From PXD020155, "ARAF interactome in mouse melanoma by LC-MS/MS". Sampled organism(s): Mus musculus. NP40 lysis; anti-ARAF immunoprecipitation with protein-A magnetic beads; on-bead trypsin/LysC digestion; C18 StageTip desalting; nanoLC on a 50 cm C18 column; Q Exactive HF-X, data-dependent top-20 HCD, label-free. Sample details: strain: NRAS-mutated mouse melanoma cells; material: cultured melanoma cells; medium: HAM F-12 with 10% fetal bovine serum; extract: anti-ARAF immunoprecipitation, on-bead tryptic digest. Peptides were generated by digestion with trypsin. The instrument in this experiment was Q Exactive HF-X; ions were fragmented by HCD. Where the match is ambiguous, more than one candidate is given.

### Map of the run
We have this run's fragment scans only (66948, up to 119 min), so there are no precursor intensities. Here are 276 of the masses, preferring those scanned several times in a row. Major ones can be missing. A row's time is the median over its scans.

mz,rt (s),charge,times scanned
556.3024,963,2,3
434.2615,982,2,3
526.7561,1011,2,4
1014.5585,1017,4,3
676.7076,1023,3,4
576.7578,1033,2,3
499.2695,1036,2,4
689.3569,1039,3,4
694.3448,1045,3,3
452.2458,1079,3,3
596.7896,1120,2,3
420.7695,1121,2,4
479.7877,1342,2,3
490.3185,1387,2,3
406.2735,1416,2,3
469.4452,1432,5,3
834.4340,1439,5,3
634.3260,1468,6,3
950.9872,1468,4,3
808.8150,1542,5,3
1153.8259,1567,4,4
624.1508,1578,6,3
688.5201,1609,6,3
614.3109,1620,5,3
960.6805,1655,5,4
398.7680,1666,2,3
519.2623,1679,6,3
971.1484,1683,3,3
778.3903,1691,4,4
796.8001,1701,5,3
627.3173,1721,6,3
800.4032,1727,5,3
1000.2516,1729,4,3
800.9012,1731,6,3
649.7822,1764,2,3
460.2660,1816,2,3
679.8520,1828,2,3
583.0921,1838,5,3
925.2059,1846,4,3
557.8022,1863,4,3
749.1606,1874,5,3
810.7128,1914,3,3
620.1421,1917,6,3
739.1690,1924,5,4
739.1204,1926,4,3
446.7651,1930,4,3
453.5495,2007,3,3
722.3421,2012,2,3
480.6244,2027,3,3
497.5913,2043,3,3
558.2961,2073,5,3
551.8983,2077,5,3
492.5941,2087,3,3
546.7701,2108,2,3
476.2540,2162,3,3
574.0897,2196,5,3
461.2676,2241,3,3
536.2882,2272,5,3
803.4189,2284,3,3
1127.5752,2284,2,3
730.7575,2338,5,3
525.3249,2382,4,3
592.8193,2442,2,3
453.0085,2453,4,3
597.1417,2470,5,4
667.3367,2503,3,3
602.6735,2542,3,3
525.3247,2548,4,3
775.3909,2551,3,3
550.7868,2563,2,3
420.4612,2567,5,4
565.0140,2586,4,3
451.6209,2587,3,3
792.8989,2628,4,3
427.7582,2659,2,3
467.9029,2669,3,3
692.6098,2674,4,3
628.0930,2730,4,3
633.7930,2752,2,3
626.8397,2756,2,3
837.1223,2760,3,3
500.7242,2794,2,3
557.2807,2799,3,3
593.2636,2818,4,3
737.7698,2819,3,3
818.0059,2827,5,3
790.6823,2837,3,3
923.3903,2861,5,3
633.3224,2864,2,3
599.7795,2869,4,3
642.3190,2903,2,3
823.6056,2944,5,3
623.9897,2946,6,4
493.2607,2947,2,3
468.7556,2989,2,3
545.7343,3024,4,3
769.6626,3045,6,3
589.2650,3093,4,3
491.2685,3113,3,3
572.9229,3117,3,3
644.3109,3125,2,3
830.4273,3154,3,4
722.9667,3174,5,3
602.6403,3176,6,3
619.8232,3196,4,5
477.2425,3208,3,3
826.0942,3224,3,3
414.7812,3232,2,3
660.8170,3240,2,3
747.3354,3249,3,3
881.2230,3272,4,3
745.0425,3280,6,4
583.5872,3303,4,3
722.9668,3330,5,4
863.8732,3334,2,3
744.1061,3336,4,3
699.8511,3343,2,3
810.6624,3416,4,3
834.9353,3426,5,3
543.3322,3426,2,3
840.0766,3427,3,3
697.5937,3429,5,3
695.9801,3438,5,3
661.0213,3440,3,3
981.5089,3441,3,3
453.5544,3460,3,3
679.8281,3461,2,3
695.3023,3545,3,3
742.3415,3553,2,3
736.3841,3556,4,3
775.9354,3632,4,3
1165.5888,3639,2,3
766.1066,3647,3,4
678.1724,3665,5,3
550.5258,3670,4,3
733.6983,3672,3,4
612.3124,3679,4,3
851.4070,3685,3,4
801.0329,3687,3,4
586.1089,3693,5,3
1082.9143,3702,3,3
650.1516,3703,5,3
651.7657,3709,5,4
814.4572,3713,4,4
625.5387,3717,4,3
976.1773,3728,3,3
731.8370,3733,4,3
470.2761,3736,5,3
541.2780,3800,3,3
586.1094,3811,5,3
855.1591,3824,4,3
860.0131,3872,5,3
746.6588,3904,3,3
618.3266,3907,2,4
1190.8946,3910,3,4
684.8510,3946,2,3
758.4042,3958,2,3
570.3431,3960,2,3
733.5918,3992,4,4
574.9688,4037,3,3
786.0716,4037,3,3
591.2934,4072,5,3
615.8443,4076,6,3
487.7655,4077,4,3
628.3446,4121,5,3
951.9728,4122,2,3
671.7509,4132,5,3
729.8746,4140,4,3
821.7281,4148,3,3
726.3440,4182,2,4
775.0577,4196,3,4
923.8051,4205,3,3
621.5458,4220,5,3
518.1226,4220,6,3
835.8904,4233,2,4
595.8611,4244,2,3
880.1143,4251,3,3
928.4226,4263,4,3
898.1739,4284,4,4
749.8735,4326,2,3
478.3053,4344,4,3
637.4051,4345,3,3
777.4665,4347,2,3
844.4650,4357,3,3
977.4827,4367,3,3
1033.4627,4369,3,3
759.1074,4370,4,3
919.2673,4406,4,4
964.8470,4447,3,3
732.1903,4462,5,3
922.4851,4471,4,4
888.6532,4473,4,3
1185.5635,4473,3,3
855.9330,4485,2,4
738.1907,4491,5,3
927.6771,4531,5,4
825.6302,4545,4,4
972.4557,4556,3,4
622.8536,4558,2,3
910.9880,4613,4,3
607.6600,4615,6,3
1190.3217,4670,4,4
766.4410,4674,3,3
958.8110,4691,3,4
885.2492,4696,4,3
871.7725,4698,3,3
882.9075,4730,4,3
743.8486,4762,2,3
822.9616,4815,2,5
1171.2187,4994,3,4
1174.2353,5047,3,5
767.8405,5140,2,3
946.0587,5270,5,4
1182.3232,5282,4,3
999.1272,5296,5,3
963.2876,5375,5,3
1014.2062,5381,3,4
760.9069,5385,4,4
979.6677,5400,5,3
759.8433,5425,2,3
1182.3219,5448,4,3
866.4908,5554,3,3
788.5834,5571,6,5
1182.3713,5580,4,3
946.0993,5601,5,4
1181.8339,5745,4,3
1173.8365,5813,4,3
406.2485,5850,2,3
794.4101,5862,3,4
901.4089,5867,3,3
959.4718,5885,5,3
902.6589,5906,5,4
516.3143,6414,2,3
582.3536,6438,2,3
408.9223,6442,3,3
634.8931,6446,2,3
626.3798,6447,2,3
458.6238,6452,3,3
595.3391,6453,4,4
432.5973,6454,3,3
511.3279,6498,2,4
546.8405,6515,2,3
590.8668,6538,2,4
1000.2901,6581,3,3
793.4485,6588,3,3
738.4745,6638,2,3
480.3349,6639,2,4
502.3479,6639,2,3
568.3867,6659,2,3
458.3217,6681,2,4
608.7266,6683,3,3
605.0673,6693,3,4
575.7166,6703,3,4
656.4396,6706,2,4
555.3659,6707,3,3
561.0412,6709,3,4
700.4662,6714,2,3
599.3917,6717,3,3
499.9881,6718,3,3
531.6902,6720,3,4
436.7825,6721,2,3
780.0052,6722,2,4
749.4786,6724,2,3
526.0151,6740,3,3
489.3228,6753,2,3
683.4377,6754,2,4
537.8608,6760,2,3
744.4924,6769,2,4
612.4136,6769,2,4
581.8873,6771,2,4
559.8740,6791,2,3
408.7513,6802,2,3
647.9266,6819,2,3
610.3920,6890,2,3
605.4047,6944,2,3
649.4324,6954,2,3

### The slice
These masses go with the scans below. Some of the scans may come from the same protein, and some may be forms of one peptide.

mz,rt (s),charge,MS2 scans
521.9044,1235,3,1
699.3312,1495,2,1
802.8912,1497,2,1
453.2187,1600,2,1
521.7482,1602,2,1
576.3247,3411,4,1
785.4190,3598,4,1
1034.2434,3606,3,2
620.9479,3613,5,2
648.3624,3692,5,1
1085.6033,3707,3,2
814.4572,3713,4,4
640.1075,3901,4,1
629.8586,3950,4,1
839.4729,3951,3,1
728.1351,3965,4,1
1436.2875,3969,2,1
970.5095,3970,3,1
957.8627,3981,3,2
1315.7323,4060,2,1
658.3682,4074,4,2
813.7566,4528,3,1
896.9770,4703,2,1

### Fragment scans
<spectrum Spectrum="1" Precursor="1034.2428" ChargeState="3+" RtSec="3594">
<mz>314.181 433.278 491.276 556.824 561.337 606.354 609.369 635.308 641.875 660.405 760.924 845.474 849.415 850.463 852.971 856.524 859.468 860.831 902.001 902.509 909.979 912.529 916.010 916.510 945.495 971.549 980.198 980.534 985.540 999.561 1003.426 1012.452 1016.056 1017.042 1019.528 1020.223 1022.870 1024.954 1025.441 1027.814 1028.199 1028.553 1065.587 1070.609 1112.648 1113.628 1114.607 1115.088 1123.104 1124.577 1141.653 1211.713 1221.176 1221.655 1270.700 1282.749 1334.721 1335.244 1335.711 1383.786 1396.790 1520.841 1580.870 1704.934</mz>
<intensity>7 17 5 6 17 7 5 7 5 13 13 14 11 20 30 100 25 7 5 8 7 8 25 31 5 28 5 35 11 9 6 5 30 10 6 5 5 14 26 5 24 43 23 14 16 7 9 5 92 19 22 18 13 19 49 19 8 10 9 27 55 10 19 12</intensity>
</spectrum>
Best candidate: VTNRNITLSLVANPSHLEAVDPVVQGKTK
Confidence in the match: confident
Protein: 2-oxoglutarate dehydrogenase-like, mitochondrial (Ogdhl, B2RXT3)
Labelled peaks:
433.278: y4
561.337: y5
660.405: y6
856.524: y8
971.549: y9
1070.609: y10
1141.653: y11
1270.700: y12
1383.786: y13
1520.841: y14
760.924: y14^2+
1704.934: y16
852.971: y16^2+
909.979: y17^2+
945.495: y18^2+
912.529: b8
999.561: b9
1112.648: b10
556.824: b10^2+
1211.713: b11
606.354: b11^2+
1282.749: b12
641.875: b12^2+
1396.790: b13
1580.870: b15
859.468: b16^2+
916.010: b17^2+
980.534: b18^2+
1016.056: b19^2+
1065.587: b20^2+
1123.104: b21^2+
1221.176: b23^2+
1334.721: b25^2+
491.276: b9-H2O^2+
850.463: b16-H2O^2+
1028.553: p-NH3^3+
314.181: int(QGK)
609.369: int(PVVQGK)
916.510: b17^2+ isotope

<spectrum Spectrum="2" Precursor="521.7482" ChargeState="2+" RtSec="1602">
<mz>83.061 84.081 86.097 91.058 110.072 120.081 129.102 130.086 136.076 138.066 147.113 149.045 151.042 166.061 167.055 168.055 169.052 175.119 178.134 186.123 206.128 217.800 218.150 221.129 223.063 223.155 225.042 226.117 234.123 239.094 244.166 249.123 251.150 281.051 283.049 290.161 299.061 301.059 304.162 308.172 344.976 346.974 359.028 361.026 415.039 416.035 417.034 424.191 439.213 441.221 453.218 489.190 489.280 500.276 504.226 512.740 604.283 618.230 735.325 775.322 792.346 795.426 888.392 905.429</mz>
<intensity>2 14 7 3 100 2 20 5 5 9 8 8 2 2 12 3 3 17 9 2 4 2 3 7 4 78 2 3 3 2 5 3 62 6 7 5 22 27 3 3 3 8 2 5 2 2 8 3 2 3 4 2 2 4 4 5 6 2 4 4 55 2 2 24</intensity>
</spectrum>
Best candidate: HLGMYHER
Confidence in the match: confident
Protein: 2-oxoglutarate dehydrogenase-like, mitochondrial (Ogdhl, B2RXT3)
Labelled peaks:
175.119: y1
304.162: y2
441.221: y3
604.283: y4
735.325: y5
792.346: y6
905.429: y7
453.218: y7^2+
251.150: b2
308.172: b3
439.213: b4
424.191: y3-NH3
775.322: y6-NH3
290.161: b3-H2O
223.155: a2
512.740: p-H2O^2+
489.190: int(GMYH)
86.097: L/I immonium
110.072: H immonium
136.076: Y immonium

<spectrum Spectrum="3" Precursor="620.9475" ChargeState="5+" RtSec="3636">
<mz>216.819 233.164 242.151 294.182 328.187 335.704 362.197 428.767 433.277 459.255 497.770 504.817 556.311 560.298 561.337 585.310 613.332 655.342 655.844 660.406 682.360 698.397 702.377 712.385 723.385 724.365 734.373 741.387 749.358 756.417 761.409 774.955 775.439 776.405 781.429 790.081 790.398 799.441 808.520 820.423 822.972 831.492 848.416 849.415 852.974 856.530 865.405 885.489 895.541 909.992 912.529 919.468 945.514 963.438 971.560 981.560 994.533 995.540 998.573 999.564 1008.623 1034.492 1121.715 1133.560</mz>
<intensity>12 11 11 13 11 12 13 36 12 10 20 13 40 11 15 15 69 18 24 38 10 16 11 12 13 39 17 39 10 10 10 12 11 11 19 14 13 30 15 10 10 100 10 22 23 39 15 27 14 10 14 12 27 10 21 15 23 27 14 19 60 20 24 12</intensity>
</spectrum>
Same neutral mass as scan 1, at another charge. Shared peaks include that scan's y4, y5, y6, y8, y9, y16^2+, y17^2+ and y18^2+.
Best candidate: VTNRNITLSLVANPSHLEAVDPVVQGKTK
Confidence in the match: confident
Protein: 2-oxoglutarate dehydrogenase-like, mitochondrial (Ogdhl, B2RXT3)
Labelled peaks:
433.277: y4
561.337: y5
660.406: y6
856.530: y8
428.767: y8^2+
971.560: y9
852.974: y16^2+
909.992: y17^2+
945.514: y18^2+
585.310: b5
698.397: b6
799.441: b7
912.529: b8
999.564: b9
781.429: b22^3+
981.560: b9-H2O
Further peaks fit a co-eluting peptide: TVLQRPLSLIQGPPGTGK/3 at m/z 621.37, with y5 459.255, y6 556.311, y7 613.332, y8 741.387, b8 895.541, b9 1008.623, b10 1121.715

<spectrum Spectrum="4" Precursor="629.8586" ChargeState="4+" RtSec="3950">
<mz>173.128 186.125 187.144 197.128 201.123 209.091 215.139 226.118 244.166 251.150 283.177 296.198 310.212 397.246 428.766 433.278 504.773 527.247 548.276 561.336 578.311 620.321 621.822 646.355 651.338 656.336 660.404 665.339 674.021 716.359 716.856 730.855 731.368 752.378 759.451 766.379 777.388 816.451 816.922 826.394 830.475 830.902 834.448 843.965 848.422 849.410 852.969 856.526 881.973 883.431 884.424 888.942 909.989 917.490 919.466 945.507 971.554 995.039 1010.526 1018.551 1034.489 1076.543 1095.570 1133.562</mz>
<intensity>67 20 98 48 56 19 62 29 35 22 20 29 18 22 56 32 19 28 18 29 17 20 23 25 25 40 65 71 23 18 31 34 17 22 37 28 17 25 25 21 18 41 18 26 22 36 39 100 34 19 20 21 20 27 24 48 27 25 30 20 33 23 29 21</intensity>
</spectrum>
Against scan 3, the neutral mass is about 584.30 Da lighter. Shared peaks include that scan's y5, y6, y8, y8^2+, y9, y16^2+, y17^2+ and y18^2+. Shifted by that mass: scan 3's b7 to 215.139 (b2 here).
Best candidate: ITLSLVANPSHLEAVDPVVQGKTK
Confidence in the match: fairly confident
Protein: 2-oxoglutarate dehydrogenase-like, mitochondrial (Ogdhl, B2RXT3)
Labelled peaks:
433.278: y4
561.336: y5
660.404: y6
856.526: y8
428.766: y8^2+
971.554: y9
852.969: y16^2+
909.989: y17^2+
945.507: y18^2+
995.039: y19^2+
215.139: b2
843.965: y16-H2O^2+
197.128: b2-H2O
310.212: b3-H2O
397.246: b4-H2O
187.144: a2
296.198: int(PVV)

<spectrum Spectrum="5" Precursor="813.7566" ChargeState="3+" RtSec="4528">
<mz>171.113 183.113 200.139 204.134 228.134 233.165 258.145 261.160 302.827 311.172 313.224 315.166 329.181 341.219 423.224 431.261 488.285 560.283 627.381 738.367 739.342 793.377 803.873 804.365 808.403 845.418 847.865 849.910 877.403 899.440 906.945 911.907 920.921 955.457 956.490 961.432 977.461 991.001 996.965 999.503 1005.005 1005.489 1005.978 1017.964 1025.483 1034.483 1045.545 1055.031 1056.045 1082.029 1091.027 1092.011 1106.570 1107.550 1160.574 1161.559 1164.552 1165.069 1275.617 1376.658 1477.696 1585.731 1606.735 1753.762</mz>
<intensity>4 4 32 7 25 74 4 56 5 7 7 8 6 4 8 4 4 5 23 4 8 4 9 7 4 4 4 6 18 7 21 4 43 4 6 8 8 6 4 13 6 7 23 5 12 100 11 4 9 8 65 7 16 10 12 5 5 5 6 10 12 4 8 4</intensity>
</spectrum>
Best candidate: NITLSLVANPSHLEAVDPVVQGK + a calcium ion in place of two protons (+37.947 Da) (site open)
Confidence in the match: tentative
Protein: 2-oxoglutarate dehydrogenase-like, mitochondrial (Ogdhl, B2RXT3), if the peptide is right
Labelled peaks:
204.134: y2
431.261: y4
627.381: y6
849.910: y16^2+
899.440: y17^2+
999.503: y19^2+
1056.045: y20^2+
1106.570: y21^2+
228.134: b2
329.181: b3
906.945: b17^2+
1005.005: b19^2+
315.166: y3-NH3
311.172: b3-H2O
200.139: a2

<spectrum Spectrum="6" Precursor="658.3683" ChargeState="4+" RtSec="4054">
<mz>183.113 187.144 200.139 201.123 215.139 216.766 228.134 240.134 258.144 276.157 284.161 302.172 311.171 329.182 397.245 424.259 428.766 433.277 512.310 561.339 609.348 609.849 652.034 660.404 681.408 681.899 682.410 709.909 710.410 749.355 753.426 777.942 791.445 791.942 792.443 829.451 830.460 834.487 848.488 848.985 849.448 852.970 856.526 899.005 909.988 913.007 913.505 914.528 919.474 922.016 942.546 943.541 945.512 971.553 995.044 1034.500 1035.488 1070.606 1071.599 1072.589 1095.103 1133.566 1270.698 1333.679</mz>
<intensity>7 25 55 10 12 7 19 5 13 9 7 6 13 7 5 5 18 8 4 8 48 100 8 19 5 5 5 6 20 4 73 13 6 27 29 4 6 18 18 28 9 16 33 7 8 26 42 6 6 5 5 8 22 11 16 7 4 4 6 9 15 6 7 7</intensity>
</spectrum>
Relative to scan 4, this peptide measures about 114.04 Da heavier. Shared peaks include scan 4's y6, y8, y8^2+, y9, y16^2+, y17^2+, y18^2+ and y19^2+. Moved by the same mass: that scan's b2 to 329.182 (b3 here).
Best candidate: NITLSLVANPSHLEAVDPVVQGKTK
Confidence in the match: confident
Protein: 2-oxoglutarate dehydrogenase-like, mitochondrial (Ogdhl, B2RXT3)
Labelled peaks:
433.277: y4
561.339: y5
660.404: y6
856.526: y8
428.766: y8^2+
971.553: y9
1270.698: y12
852.970: y16^2+
909.988: y17^2+
945.512: y18^2+
995.044: y19^2+
1095.103: y21^2+
228.134: b2
329.182: b3
830.460: b16^2+
311.171: b3-H2O
424.259: b4-H2O
200.139: a2
284.161: int(TLS-H2O)
302.172: int(TLS)

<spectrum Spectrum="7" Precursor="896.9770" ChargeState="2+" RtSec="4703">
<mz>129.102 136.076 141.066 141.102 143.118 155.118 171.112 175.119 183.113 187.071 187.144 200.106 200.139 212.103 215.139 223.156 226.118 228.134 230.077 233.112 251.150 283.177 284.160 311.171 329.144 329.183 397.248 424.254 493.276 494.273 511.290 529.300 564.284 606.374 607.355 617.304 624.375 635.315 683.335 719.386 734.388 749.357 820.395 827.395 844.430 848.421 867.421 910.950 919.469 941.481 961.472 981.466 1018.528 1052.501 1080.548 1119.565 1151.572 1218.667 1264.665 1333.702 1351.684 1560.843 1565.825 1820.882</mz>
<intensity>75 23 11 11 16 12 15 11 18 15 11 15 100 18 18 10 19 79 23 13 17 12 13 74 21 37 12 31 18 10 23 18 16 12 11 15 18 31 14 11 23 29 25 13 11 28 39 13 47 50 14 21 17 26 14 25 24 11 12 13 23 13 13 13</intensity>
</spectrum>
Best candidate: NITLSLVANPSHLEAVD
Confidence in the match: confident
Protein: 2-oxoglutarate dehydrogenase-like, mitochondrial (Ogdhl, B2RXT3)
Labelled peaks:
233.112: y2
683.335: y6
867.421: y8
981.466: y9
1052.501: y10
1151.572: y11
1264.665: y12
1351.684: y13
1565.825: y15
228.134: b2
329.183: b3
529.300: b5
1560.843: b15
311.171: b3-H2O
424.254: b4-H2O
511.290: b5-H2O
624.375: b6-H2O
200.139: a2
143.118: int(VA-CO)
171.112: int(VA)
187.144: int(IT-CO)
212.103: int(NP)
215.139: int(IT)
223.156: int(HL-CO)
251.150: int(HL)
635.315: int(PSHLEA)

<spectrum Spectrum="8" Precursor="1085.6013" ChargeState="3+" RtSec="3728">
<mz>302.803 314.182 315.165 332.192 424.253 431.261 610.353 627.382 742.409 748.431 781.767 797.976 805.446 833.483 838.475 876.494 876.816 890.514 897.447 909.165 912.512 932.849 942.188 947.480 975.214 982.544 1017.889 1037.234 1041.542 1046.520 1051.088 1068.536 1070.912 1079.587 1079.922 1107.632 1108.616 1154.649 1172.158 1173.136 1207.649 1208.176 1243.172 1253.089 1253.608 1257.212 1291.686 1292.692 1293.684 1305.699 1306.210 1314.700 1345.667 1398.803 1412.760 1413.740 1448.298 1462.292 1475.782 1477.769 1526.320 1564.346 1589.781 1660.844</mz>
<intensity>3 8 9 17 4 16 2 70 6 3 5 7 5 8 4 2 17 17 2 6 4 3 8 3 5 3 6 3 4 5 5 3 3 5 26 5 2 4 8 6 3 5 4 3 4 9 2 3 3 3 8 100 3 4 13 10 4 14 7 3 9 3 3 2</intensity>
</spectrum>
Best candidate: INRVTNRNITLSLVANPSHLEAVDPVVQGK
Confidence in the match: fairly confident
Protein: 2-oxoglutarate dehydrogenase-like, mitochondrial (Ogdhl, B2RXT3)
Labelled peaks:
332.192: y3
431.261: y4
627.382: y6
742.409: y7
912.512: y9
1041.542: y10
1154.649: y11
1291.686: y12
1475.782: y14
1660.844: y16
748.431: b13^2+
797.976: b14^2+
833.483: b15^2+
890.514: b16^2+
982.544: b18^2+
1051.088: b19^2+
1107.632: b20^2+
1172.158: b21^2+
1207.649: b22^2+
1257.212: b23^2+
1314.700: b24^2+
1412.760: b26^2+
1462.292: b27^2+
1526.320: b28^2+
314.182: y3-H2O
315.165: y3-NH3
610.353: y6-NH3
1305.699: b24-H2O^2+
1306.210: b24-NH3^2+
1079.587: p-H2O^3+
1079.922: p-NH3^3+
424.253: int(PVVQ)
1292.692: y12 isotope
1293.684: y12 2nd isotope

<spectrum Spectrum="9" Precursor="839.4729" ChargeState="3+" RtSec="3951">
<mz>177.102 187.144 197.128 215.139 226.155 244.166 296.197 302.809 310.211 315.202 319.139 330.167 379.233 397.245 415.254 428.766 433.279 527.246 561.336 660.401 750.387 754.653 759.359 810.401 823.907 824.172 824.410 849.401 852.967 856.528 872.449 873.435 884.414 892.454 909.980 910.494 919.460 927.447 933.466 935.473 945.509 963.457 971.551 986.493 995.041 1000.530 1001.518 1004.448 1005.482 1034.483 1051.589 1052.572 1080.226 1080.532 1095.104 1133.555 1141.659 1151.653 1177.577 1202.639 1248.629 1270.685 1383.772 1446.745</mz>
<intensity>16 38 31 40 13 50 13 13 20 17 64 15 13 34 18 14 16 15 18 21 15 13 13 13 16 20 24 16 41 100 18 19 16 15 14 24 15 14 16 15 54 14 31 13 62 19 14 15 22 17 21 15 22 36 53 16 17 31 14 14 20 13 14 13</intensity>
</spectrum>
Same neutral mass as scan 4, in a different charge state and at about the same time. Recurring here: scan 4's y6, y8, y8^2+, y9, y16^2+, y17^2+, y18^2+ and y19^2+.
Best candidate: ITLSLVANPSHLEAVDPVVQGKTK
Confidence in the match: confident
Protein: 2-oxoglutarate dehydrogenase-like, mitochondrial (Ogdhl, B2RXT3)
Labelled peaks:
433.279: y4
561.336: y5
660.401: y6
856.528: y8
428.766: y8^2+
971.551: y9
1141.659: y11
1270.685: y12
1383.772: y13
852.967: y16^2+
909.980: y17^2+
945.509: y18^2+
995.041: y19^2+
1051.589: y20^2+
1095.104: y21^2+
1151.653: y22^2+
215.139: b2
415.254: b4
197.128: b2-H2O
310.211: b3-H2O
397.245: b4-H2O
187.144: a2
296.197: int(PVV)

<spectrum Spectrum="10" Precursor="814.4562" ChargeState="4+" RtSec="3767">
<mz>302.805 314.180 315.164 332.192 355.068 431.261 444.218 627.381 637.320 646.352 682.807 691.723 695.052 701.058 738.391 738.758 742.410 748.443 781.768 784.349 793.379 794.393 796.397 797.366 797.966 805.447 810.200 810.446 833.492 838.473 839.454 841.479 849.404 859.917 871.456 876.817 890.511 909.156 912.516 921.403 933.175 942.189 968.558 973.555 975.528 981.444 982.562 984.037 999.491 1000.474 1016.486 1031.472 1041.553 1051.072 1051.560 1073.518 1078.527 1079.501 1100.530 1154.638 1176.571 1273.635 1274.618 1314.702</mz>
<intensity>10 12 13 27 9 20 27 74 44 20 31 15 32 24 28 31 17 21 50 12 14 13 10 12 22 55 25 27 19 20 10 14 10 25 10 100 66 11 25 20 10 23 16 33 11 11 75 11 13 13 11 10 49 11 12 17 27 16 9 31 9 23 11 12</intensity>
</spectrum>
Same neutral mass as scan 8, in a different charge state. Shared peaks include scan 8's b24^2+, y3, y4, y6, y7, y9, y10 and y11.
Best candidate: INRVTNRNITLSLVANPSHLEAVDPVVQGK
Confidence in the match: confident
Protein: 2-oxoglutarate dehydrogenase-like, mitochondrial (Ogdhl, B2RXT3)
Labelled peaks:
332.192: y3
431.261: y4
627.381: y6
742.410: y7
841.479: y8
912.516: y9
1041.553: y10
1154.638: y11
646.352: y12^2+
738.391: y14^2+
691.723: y20^3+
748.443: b13^2+
797.966: b14^2+
833.492: b15^2+
890.511: b16^2+
982.562: b18^2+
1051.072: b19^2+
701.058: b19^3+
738.758: b20^3+
781.768: b21^3+
805.447: b22^3+
838.473: b23^3+
1314.702: b24^2+
876.817: b24^3+
909.156: b25^3+
942.189: b26^3+
314.180: y3-H2O
315.164: y3-NH3
871.456: y17-H2O^2+
973.555: b18-H2O^2+
810.200: p-NH3^4+
810.446: p-NH3^4+ isotope

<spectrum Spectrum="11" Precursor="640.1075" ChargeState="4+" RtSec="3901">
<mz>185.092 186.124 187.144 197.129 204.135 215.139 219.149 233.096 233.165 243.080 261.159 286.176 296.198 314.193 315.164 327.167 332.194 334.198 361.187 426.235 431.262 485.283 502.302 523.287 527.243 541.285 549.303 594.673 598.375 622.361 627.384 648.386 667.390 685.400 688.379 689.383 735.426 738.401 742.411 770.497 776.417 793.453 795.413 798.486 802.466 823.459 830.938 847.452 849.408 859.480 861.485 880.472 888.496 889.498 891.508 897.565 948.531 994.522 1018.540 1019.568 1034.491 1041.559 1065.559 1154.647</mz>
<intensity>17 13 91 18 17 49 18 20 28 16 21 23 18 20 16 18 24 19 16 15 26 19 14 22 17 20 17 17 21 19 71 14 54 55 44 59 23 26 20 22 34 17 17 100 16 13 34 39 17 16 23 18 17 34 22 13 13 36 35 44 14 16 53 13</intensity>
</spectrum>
Relative to scan 8, the neutral mass is about 697.38 Da lighter. Recurring here: scan 8's y3, y4, y6, y7, y10 and y11. Moved by the same mass, divided by the ion's charge: scan 8's b21^2+ to 823.459 (b15^2+ here).
Best candidate: RNITLSLVANPSHLEAVDPVVQGK
Confidence in the match: confident
Protein: 2-oxoglutarate dehydrogenase-like, mitochondrial (Ogdhl, B2RXT3)
Labelled peaks:
204.135: y2
332.194: y3
431.262: y4
627.384: y6
314.193: y6^2+
742.411: y7
1041.559: y10
1154.647: y11
738.401: y14^2+
795.413: y15^2+
830.938: y16^2+
880.472: y17^2+
485.283: b4
685.400: b6
798.486: b7
823.459: b15^2+
549.303: b15^3+
186.124: y2-H2O
315.164: y3-NH3
667.390: b6-H2O
334.198: b6-H2O^2+
296.198: int(PVV)

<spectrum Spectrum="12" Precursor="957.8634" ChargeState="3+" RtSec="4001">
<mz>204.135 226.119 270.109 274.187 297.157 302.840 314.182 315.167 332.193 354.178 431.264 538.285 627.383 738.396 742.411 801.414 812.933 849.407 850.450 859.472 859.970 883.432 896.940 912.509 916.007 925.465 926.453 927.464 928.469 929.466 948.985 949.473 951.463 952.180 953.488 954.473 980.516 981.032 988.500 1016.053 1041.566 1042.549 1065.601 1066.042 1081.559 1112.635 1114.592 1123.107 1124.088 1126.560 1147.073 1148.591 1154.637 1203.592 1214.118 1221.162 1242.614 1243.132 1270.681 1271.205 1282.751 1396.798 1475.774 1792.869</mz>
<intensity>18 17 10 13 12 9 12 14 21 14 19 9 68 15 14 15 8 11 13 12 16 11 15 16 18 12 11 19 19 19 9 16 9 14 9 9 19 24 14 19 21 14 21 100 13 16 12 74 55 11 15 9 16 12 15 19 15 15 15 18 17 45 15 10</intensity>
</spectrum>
Against scan 3, the neutral mass is about 229.13 Da lighter. The peaks in common include that scan's b8. Shifted by that mass, divided by the ion's charge: that scan's y6 to 431.264 (y4 here), y8 to 627.383 (y6 here), y9 to 742.411 (y7 here), y16^2+ to 738.396 (y14^2+ here).
Best candidate: VTNRNITLSLVANPSHLEAVDPVVQGK
Confidence in the match: confident
Protein: 2-oxoglutarate dehydrogenase-like, mitochondrial (Ogdhl, B2RXT3)
Labelled peaks:
204.135: y2
332.193: y3
431.264: y4
627.383: y6
742.411: y7
1041.566: y10
1154.637: y11
1475.774: y14
738.396: y14^2+
315.167: b3
912.509: b8
1112.635: b10
1282.751: b12
1396.798: b13
859.472: b16^2+
916.007: b17^2+
980.516: b18^2+
1016.053: b19^2+
1065.601: b20^2+
1123.107: b21^2+
1221.162: b23^2+
1270.681: b24^2+
314.182: y3-H2O
297.157: b3-H2O
850.450: b16-H2O^2+
1114.592: b21-NH3^2+
952.180: p-NH3^3+
859.970: b16^2+ isotope

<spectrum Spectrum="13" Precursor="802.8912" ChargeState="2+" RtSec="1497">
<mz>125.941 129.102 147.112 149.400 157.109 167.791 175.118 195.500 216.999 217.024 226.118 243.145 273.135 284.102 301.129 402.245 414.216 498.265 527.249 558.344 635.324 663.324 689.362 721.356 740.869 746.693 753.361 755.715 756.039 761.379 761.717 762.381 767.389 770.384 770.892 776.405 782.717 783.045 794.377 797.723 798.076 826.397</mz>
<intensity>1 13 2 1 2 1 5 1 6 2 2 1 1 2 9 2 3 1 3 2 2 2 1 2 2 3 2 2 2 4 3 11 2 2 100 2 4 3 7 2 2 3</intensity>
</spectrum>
Best candidate: YHLGM(+15.99)YHERINR
Confidence in the match: fairly confident
Protein: 2-oxoglutarate dehydrogenase-like, mitochondrial (Ogdhl, B2RXT3)
Labelled peaks:
175.118: y1
402.245: y3
558.344: y4
721.356: y11^2+
301.129: b2
414.216: b3
157.109: y1-H2O
689.362: y11-CH4SO^2+
273.135: a2
770.892: p-CH4SO^2+
794.377: p-NH3^2+

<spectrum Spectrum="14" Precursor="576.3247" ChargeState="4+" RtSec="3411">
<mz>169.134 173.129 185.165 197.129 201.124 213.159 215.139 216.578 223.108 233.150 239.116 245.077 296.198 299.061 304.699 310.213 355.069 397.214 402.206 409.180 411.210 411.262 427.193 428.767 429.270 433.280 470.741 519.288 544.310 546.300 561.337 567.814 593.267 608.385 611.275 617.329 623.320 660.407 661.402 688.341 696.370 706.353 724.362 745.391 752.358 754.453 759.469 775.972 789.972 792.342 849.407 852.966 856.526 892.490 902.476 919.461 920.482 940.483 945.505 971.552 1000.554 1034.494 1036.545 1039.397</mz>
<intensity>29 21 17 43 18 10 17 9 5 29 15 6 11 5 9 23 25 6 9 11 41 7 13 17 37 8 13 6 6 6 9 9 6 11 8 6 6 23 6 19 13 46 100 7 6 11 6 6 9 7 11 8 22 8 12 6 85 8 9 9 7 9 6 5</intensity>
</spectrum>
Against scan 9, the neutral mass is about 214.13 Da lighter. Recurring here: scan 9's y4, y5, y6, y8, y8^2+, y9, y16^2+ and y18^2+. Moved by the same mass: scan 9's b4 to 201.124 (b2 here).
Best candidate: LSLVANPSHLEAVDPVVQGKTK
Confidence in the match: fairly confident
Protein: 2-oxoglutarate dehydrogenase-like, mitochondrial (Ogdhl, B2RXT3)
Labelled peaks:
433.280: y4
561.337: y5
660.407: y6
759.469: y7
856.526: y8
428.767: y8^2+
971.552: y9
852.966: y16^2+
945.505: y18^2+
201.124: b2
544.310: y5-NH3
296.198: b3-H2O
902.476: b9-NH3
173.129: a2

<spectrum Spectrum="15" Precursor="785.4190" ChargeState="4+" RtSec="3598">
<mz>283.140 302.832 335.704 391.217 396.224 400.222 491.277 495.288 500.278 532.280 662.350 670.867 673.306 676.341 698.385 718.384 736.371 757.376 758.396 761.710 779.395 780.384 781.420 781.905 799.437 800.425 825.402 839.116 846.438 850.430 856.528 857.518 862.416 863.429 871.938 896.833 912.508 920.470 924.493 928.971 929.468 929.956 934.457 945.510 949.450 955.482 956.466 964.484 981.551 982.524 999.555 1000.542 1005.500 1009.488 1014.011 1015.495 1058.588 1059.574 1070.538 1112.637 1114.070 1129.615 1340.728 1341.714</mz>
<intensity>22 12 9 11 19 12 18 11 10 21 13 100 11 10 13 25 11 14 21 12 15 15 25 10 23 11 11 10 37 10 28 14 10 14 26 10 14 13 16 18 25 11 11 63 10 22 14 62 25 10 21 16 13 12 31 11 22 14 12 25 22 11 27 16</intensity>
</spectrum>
Best candidate: VTNRNITLSLVANPSHLEAVDPVVQGKTK with a calcium ion in place of two protons (+37.947 Da) (unlocalised)
Confidence in the match: tentative
Protein: 2-oxoglutarate dehydrogenase-like, mitochondrial (Ogdhl, B2RXT3), if the peptide is right
Labelled peaks:
856.528: y8
1009.488: y9
871.938: y16^2+
928.971: y17^2+
964.484: y18^2+
1014.011: y19^2+
676.341: y19^3+
1070.538: y20^2+
1114.070: y21^2+
698.385: b6
799.437: b7
400.222: b7^2+
912.508: b8
999.555: b9
500.278: b9^2+
1112.637: b10
761.710: b21^3+
863.429: y16-NH3^2+
955.482: y18-H2O^2+
1005.500: y19-NH3^2+
781.420: b7-H2O
391.217: b7-H2O^2+
981.551: b9-H2O
982.524: b9-NH3
491.277: b9-H2O^2+
283.140: int(ANP)
929.468: y17^2+ isotope

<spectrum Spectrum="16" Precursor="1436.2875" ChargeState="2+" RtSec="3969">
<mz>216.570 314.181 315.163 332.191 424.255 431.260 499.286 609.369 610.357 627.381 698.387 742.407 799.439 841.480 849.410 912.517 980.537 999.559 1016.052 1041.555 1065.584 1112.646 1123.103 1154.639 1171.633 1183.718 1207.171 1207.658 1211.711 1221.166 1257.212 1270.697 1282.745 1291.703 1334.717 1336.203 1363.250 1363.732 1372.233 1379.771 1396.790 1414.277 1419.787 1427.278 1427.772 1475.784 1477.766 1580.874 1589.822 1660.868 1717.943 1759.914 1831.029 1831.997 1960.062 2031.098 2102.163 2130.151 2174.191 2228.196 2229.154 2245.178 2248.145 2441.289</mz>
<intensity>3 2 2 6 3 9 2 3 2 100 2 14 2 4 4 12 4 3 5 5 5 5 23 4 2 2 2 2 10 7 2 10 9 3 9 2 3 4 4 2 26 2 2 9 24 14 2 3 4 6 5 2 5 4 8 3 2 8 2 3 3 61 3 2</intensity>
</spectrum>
Same neutral mass as scan 12, at another charge. The peaks in common include scan 12's b24^2+, y3, y4, y6, y7, y10, y11 and y14.
Best candidate: VTNRNITLSLVANPSHLEAVDPVVQGK
Confidence in the match: confident
Protein: 2-oxoglutarate dehydrogenase-like, mitochondrial (Ogdhl, B2RXT3)
Labelled peaks:
332.191: y3
431.260: y4
627.381: y6
742.407: y7
841.480: y8
1041.555: y10
1154.639: y11
1291.703: y12
1475.784: y14
1589.822: y15
1660.868: y16
1759.914: y17
2174.191: y21
315.163: b3
698.387: b6
799.439: b7
912.517: b8
999.559: b9
1112.646: b10
1211.711: b11
1282.745: b12
1396.790: b13
1580.874: b15
1717.943: b16
1831.029: b17
1960.062: b18
980.537: b18^2+
2031.098: b19
1016.052: b19^2+
2130.151: b20
1065.584: b20^2+
2245.178: b21
1123.103: b21^2+
1171.633: b22^2+
2441.289: b23
1221.166: b23^2+
1270.697: b24^2+
1334.717: b25^2+
1363.250: b26^2+
314.181: y3-H2O
610.357: y6-NH3
1379.771: b13-NH3
2228.196: b21-NH3
1183.718: a11
2102.163: a20
1427.278: p-H2O^2+
1427.772: p-NH3^2+
424.255: int(PVVQ)

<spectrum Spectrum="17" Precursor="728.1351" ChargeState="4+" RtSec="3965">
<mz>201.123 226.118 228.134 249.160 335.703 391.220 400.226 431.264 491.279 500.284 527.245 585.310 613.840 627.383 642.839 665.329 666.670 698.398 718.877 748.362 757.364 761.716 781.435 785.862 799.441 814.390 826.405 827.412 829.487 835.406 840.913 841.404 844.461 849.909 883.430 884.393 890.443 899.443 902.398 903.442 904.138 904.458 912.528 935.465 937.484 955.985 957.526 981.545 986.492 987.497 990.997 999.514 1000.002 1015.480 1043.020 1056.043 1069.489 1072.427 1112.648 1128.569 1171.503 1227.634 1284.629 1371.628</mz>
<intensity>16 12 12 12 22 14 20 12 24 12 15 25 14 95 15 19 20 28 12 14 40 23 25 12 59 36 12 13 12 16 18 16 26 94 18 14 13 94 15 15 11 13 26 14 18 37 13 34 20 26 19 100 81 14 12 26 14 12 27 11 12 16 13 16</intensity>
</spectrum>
Compared with scan 12, this peptide measures about 37.94 Da heavier. Shared peaks include that scan's b8, b10, y4 and y6. Moved by the same mass, divided by the ion's charge: scan 12's y14^2+ to 757.364.
Best candidate: VTNRNITLSLVANPSHLEAVDPVVQGK, carrying a calcium ion in place of two protons (+37.947 Da) at an undetermined site
Confidence in the match: fairly confident
Protein: 2-oxoglutarate dehydrogenase-like, mitochondrial (Ogdhl, B2RXT3)
Labelled peaks:
431.264: y4
627.383: y6
665.329: y12^2+
757.364: y14^2+
814.390: y15^2+
849.909: y16^2+
899.443: y17^2+
955.985: y18^2+
1056.043: y20^2+
937.484: y26^3+
201.123: b2
585.310: b5
698.398: b6
799.441: b7
400.226: b7^2+
912.528: b8
500.284: b9^2+
1112.648: b10
999.514: b18^2+
666.670: b18^3+
761.716: b21^3+
748.362: y14-H2O^2+
840.913: y16-H2O^2+
841.404: y16-NH3^2+
890.443: y17-H2O^2+
781.435: b7-H2O
391.220: b7-H2O^2+
981.545: b9-H2O
491.279: b9-H2O^2+
990.997: b18-NH3^2+
228.134: int(NI)

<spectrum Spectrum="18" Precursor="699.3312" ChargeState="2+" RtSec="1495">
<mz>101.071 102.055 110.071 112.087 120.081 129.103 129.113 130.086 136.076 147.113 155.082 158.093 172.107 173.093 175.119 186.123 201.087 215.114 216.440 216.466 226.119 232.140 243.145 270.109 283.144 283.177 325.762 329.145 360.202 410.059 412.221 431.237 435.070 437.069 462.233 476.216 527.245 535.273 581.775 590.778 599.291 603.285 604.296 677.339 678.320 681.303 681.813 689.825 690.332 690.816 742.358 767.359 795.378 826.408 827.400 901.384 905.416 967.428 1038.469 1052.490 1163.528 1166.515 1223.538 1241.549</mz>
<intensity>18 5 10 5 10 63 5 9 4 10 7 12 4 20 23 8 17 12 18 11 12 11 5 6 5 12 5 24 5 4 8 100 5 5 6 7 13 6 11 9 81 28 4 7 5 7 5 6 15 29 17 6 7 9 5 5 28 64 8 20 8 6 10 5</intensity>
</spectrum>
Best candidate: AEQFYRGDAQGR
Confidence in the match: confident
Protein: 2-oxoglutarate dehydrogenase-like, mitochondrial (Ogdhl, B2RXT3)
Labelled peaks:
175.119: y1
232.140: y2
360.202: y3
431.237: y4
603.285: y6
599.291: y10^2+
201.087: b2
329.145: b3
476.216: b4
795.378: b6
967.428: b8
1038.469: b9
1166.515: b10
1223.538: b11
158.093: y1-NH3
215.114: y2-NH3
742.358: y7-NH3
905.416: y8-NH3
1052.490: y9-NH3
590.778: y10-NH3^2+
173.093: a2
690.332: p-H2O^2+
690.816: p-NH3^2+
101.071: Q immonium
102.055: E immonium
112.087: R-NH3 immonium
120.081: F immonium
129.113: R immonium
136.076: Y immonium

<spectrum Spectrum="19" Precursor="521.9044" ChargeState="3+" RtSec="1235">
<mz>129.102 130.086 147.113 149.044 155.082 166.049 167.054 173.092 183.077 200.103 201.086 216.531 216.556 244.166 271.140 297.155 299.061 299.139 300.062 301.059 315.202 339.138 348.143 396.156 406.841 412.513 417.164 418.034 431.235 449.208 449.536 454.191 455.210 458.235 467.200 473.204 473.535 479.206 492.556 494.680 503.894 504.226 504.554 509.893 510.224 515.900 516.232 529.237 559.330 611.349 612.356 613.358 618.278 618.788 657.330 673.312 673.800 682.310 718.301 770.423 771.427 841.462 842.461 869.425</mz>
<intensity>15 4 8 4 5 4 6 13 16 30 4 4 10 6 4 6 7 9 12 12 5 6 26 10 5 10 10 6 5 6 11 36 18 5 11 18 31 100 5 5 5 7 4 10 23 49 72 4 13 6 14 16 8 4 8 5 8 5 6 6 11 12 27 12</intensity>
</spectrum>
Best candidate: AEQFYRGDAQGRK + a calcium ion in place of two protons (+37.947 Da) (site open)
Confidence in the match: tentative
Protein: 2-oxoglutarate dehydrogenase-like, mitochondrial (Ogdhl, B2RXT3), if the peptide is right
Labelled peaks:
147.113: y1
559.330: y5
618.278: y10^2+
682.310: y11^2+
455.210: y11^3+
201.086: b2
129.102: y1-H2O
130.086: y1-NH3
348.143: y6-NH3^2+
673.312: y11-H2O^2+
673.800: y11-NH3^2+
183.077: b2-H2O
494.680: b8-NH3^2+
173.092: a2
515.900: p-H2O^3+
516.232: p-NH3^3+

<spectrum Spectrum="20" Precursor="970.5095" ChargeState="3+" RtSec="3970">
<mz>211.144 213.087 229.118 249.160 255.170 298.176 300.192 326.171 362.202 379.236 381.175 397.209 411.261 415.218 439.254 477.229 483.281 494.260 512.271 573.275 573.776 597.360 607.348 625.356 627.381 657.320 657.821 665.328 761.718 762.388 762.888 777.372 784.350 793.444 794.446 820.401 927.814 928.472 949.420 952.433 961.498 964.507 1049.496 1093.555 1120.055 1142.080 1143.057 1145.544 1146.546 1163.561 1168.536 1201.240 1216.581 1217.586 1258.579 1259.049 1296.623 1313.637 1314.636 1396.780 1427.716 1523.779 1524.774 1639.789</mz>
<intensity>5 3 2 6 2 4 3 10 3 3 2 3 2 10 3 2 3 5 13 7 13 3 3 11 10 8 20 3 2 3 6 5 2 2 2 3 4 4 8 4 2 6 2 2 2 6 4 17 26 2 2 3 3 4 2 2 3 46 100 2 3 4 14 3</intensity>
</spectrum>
Best candidate: no confident match

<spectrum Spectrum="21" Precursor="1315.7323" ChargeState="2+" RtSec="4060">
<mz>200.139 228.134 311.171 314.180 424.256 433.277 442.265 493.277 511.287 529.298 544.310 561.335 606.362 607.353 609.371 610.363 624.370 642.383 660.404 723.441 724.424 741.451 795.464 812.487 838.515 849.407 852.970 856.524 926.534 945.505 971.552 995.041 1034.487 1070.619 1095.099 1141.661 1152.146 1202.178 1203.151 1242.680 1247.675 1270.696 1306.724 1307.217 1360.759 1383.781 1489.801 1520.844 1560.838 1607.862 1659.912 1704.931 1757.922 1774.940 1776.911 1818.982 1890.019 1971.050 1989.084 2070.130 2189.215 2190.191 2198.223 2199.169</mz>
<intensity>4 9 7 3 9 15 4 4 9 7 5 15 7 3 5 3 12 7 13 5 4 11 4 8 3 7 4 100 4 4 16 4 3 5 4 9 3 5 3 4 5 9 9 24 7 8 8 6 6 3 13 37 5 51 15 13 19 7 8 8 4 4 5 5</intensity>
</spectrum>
Same neutral mass as scan 6, in a different charge state and at about the same time. Recurring here: scan 6's y6, y8, y9, y12, y16^2+, y18^2+, y19^2+ and y21^2+.
Best candidate: NITLSLVANPSHLEAVDPVVQGKTK
Confidence in the match: confident
Protein: 2-oxoglutarate dehydrogenase-like, mitochondrial (Ogdhl, B2RXT3)
Labelled peaks:
433.277: y4
561.335: y5
660.404: y6
856.524: y8
971.552: y9
1070.619: y10
1141.661: y11
1270.696: y12
1383.781: y13
1520.844: y14
1607.862: y15
1704.931: y16
852.970: y16^2+
1818.982: y17
1890.019: y18
945.505: y18^2+
1989.084: y19
995.041: y19^2+
2189.215: y21
1095.099: y21^2+
1202.178: y23^2+
228.134: b2
442.265: b4
529.298: b5
642.383: b6
741.451: b7
812.487: b8
926.534: b9
1247.675: b12
1360.759: b13
1489.801: b14
1560.838: b15
1659.912: b16
1774.940: b17
1971.050: b19
2070.130: b20
1242.680: b24^2+
544.310: y5-NH3
838.515: y8-H2O
311.171: b3-H2O
424.256: b4-H2O
511.287: b5-H2O
624.370: b6-H2O
723.441: b7-H2O
724.424: b7-NH3
795.464: b8-NH3
1757.922: b17-NH3
200.139: a2
1306.724: p-H2O^2+
1307.217: p-NH3^2+
314.180: int(QGK)
609.371: int(PVVQGK)

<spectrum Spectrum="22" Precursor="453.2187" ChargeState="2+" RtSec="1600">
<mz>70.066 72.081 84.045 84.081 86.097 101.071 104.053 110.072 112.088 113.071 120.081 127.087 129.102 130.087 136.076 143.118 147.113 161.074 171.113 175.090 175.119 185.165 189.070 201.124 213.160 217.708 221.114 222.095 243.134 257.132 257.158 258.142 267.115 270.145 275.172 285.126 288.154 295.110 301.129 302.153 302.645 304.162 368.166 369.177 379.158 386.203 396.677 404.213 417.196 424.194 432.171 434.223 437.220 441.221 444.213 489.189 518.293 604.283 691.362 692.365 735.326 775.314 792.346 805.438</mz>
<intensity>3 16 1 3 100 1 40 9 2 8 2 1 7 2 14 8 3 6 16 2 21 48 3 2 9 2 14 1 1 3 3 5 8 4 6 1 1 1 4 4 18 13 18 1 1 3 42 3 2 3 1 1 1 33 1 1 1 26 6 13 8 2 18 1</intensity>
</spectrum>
Compared with scan 2, the neutral mass is about 137.06 Da lighter. Shared peaks include that scan's y1, y2, y3, y4, y5 and y6. Moved by the same mass: scan 2's b3 to 171.113 (b2 here), b4 to 302.153 (b3 here).
Best candidate: LGMYHER
Confidence in the match: confident
Protein: 2-oxoglutarate dehydrogenase-like, mitochondrial (Ogdhl, B2RXT3)
Labelled peaks:
175.119: y1
304.162: y2
441.221: y3
604.283: y4
302.645: y4^2+
735.326: y5
368.166: y5^2+
792.346: y6
396.677: y6^2+
171.113: b2
302.153: b3
424.194: y3-NH3
775.314: y6-NH3
143.118: a2
444.213: p-H2O^2+
161.074: int(GM-CO)
189.070: int(GM)
267.115: int(MY-CO)
295.110: int(MY)
301.129: int(YH)
432.171: int(MYH)
489.189: int(GMYH)
84.045: E-H2O immonium
86.097: L/I immonium
104.053: M immonium
110.072: H immonium
112.088: R-NH3 immonium
136.076: Y immonium

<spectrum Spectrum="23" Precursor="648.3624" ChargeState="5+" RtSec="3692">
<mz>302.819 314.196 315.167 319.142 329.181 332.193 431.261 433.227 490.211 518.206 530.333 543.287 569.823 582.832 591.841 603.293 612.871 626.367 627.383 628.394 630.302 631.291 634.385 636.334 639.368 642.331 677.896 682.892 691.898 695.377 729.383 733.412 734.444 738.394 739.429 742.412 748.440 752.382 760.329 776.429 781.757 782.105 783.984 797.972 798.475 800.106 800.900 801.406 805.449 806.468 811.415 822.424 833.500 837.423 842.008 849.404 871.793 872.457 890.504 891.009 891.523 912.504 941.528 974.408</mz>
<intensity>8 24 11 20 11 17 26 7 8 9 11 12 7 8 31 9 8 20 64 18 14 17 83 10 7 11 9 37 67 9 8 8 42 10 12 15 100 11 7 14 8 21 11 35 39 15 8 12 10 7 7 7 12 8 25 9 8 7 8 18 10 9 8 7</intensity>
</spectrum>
Best candidate: INRVTNRNITLSLVAN(-17.03)PSHLEAVDPVVQGK
Confidence in the match: doubtful
Protein: 2-oxoglutarate dehydrogenase-like, mitochondrial (Ogdhl, B2RXT3), if the peptide is right
Labelled peaks:
332.193: y3
431.261: y4
530.333: y5
627.383: y6
314.196: y6^2+
742.412: y7
912.504: y9
738.394: y14^2+
822.424: y16^2+
591.841: b10^2+
691.898: b12^2+
748.440: b13^2+
797.972: b14^2+
833.500: b15^2+
695.377: b19^3+
315.167: y3-NH3
729.383: y14-H2O^2+
582.832: b10-H2O^2+
639.368: b11-H2O^2+
682.892: b12-H2O^2+
739.429: b13-H2O^2+
329.181: int(NIT)
798.475: b14^2+ isotope

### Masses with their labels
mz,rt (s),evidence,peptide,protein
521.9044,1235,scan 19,"AEQFYRGDAQGRK, carrying a calcium ion in place of two protons (+37.947 Da) at an undetermined site (only a guess)","Ogdhl, if the peptide is right"
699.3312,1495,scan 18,AEQFYRGDAQGR,Ogdhl
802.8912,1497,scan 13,YHLGM(+15.99)YHERINR,Ogdhl
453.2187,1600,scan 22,LGMYHER,Ogdhl
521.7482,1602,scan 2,HLGMYHER,Ogdhl
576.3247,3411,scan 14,LSLVANPSHLEAVDPVVQGKTK,Ogdhl
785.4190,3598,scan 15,VTNRNITLSLVANPSHLEAVDPVVQGKTK with a calcium ion in place of two protons (+37.947 Da) (unlocalised) (only a guess),"Ogdhl, if the peptide is right"
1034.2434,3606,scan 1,VTNRNITLSLVANPSHLEAVDPVVQGKTK,Ogdhl
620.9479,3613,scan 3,VTNRNITLSLVANPSHLEAVDPVVQGKTK,Ogdhl
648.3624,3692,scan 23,INRVTNRNITLSLVAN(-17.03)PSHLEAVDPVVQGK (only a guess),"Ogdhl, if the peptide is right"
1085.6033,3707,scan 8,INRVTNRNITLSLVANPSHLEAVDPVVQGK,Ogdhl
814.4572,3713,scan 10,INRVTNRNITLSLVANPSHLEAVDPVVQGK,Ogdhl
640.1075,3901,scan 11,RNITLSLVANPSHLEAVDPVVQGK,Ogdhl
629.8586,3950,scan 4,ITLSLVANPSHLEAVDPVVQGKTK,Ogdhl
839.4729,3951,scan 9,ITLSLVANPSHLEAVDPVVQGKTK,Ogdhl
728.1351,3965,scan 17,"VTNRNITLSLVANPSHLEAVDPVVQGK and a calcium ion in place of two protons (+37.947 Da), position not fixed by the fragments",Ogdhl
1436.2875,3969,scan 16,VTNRNITLSLVANPSHLEAVDPVVQGK,Ogdhl
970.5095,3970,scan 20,unknown,-
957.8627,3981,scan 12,VTNRNITLSLVANPSHLEAVDPVVQGK,Ogdhl
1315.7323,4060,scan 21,NITLSLVANPSHLEAVDPVVQGKTK,Ogdhl
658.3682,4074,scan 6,NITLSLVANPSHLEAVDPVVQGKTK,Ogdhl
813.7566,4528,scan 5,"NITLSLVANPSHLEAVDPVVQGK, carrying a calcium ion in place of two protons (+37.947 Da) at an undetermined site (only a guess)","Ogdhl, if the peptide is right"
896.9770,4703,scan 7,NITLSLVANPSHLEAVD,Ogdhl

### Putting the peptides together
- Scans 1, 2, 3, 4, 6, 7, 8, 9, 10, 11, 12, 13, 14, 16, 17, 18, 21 and 22: 12 peptides of 2-oxoglutarate dehydrogenase-like, mitochondrial (Ogdhl, B2RXT3). These scans cover residues 336-388 of its 1010 residues. Scans 5, 15, 19 and 23 may belong here too.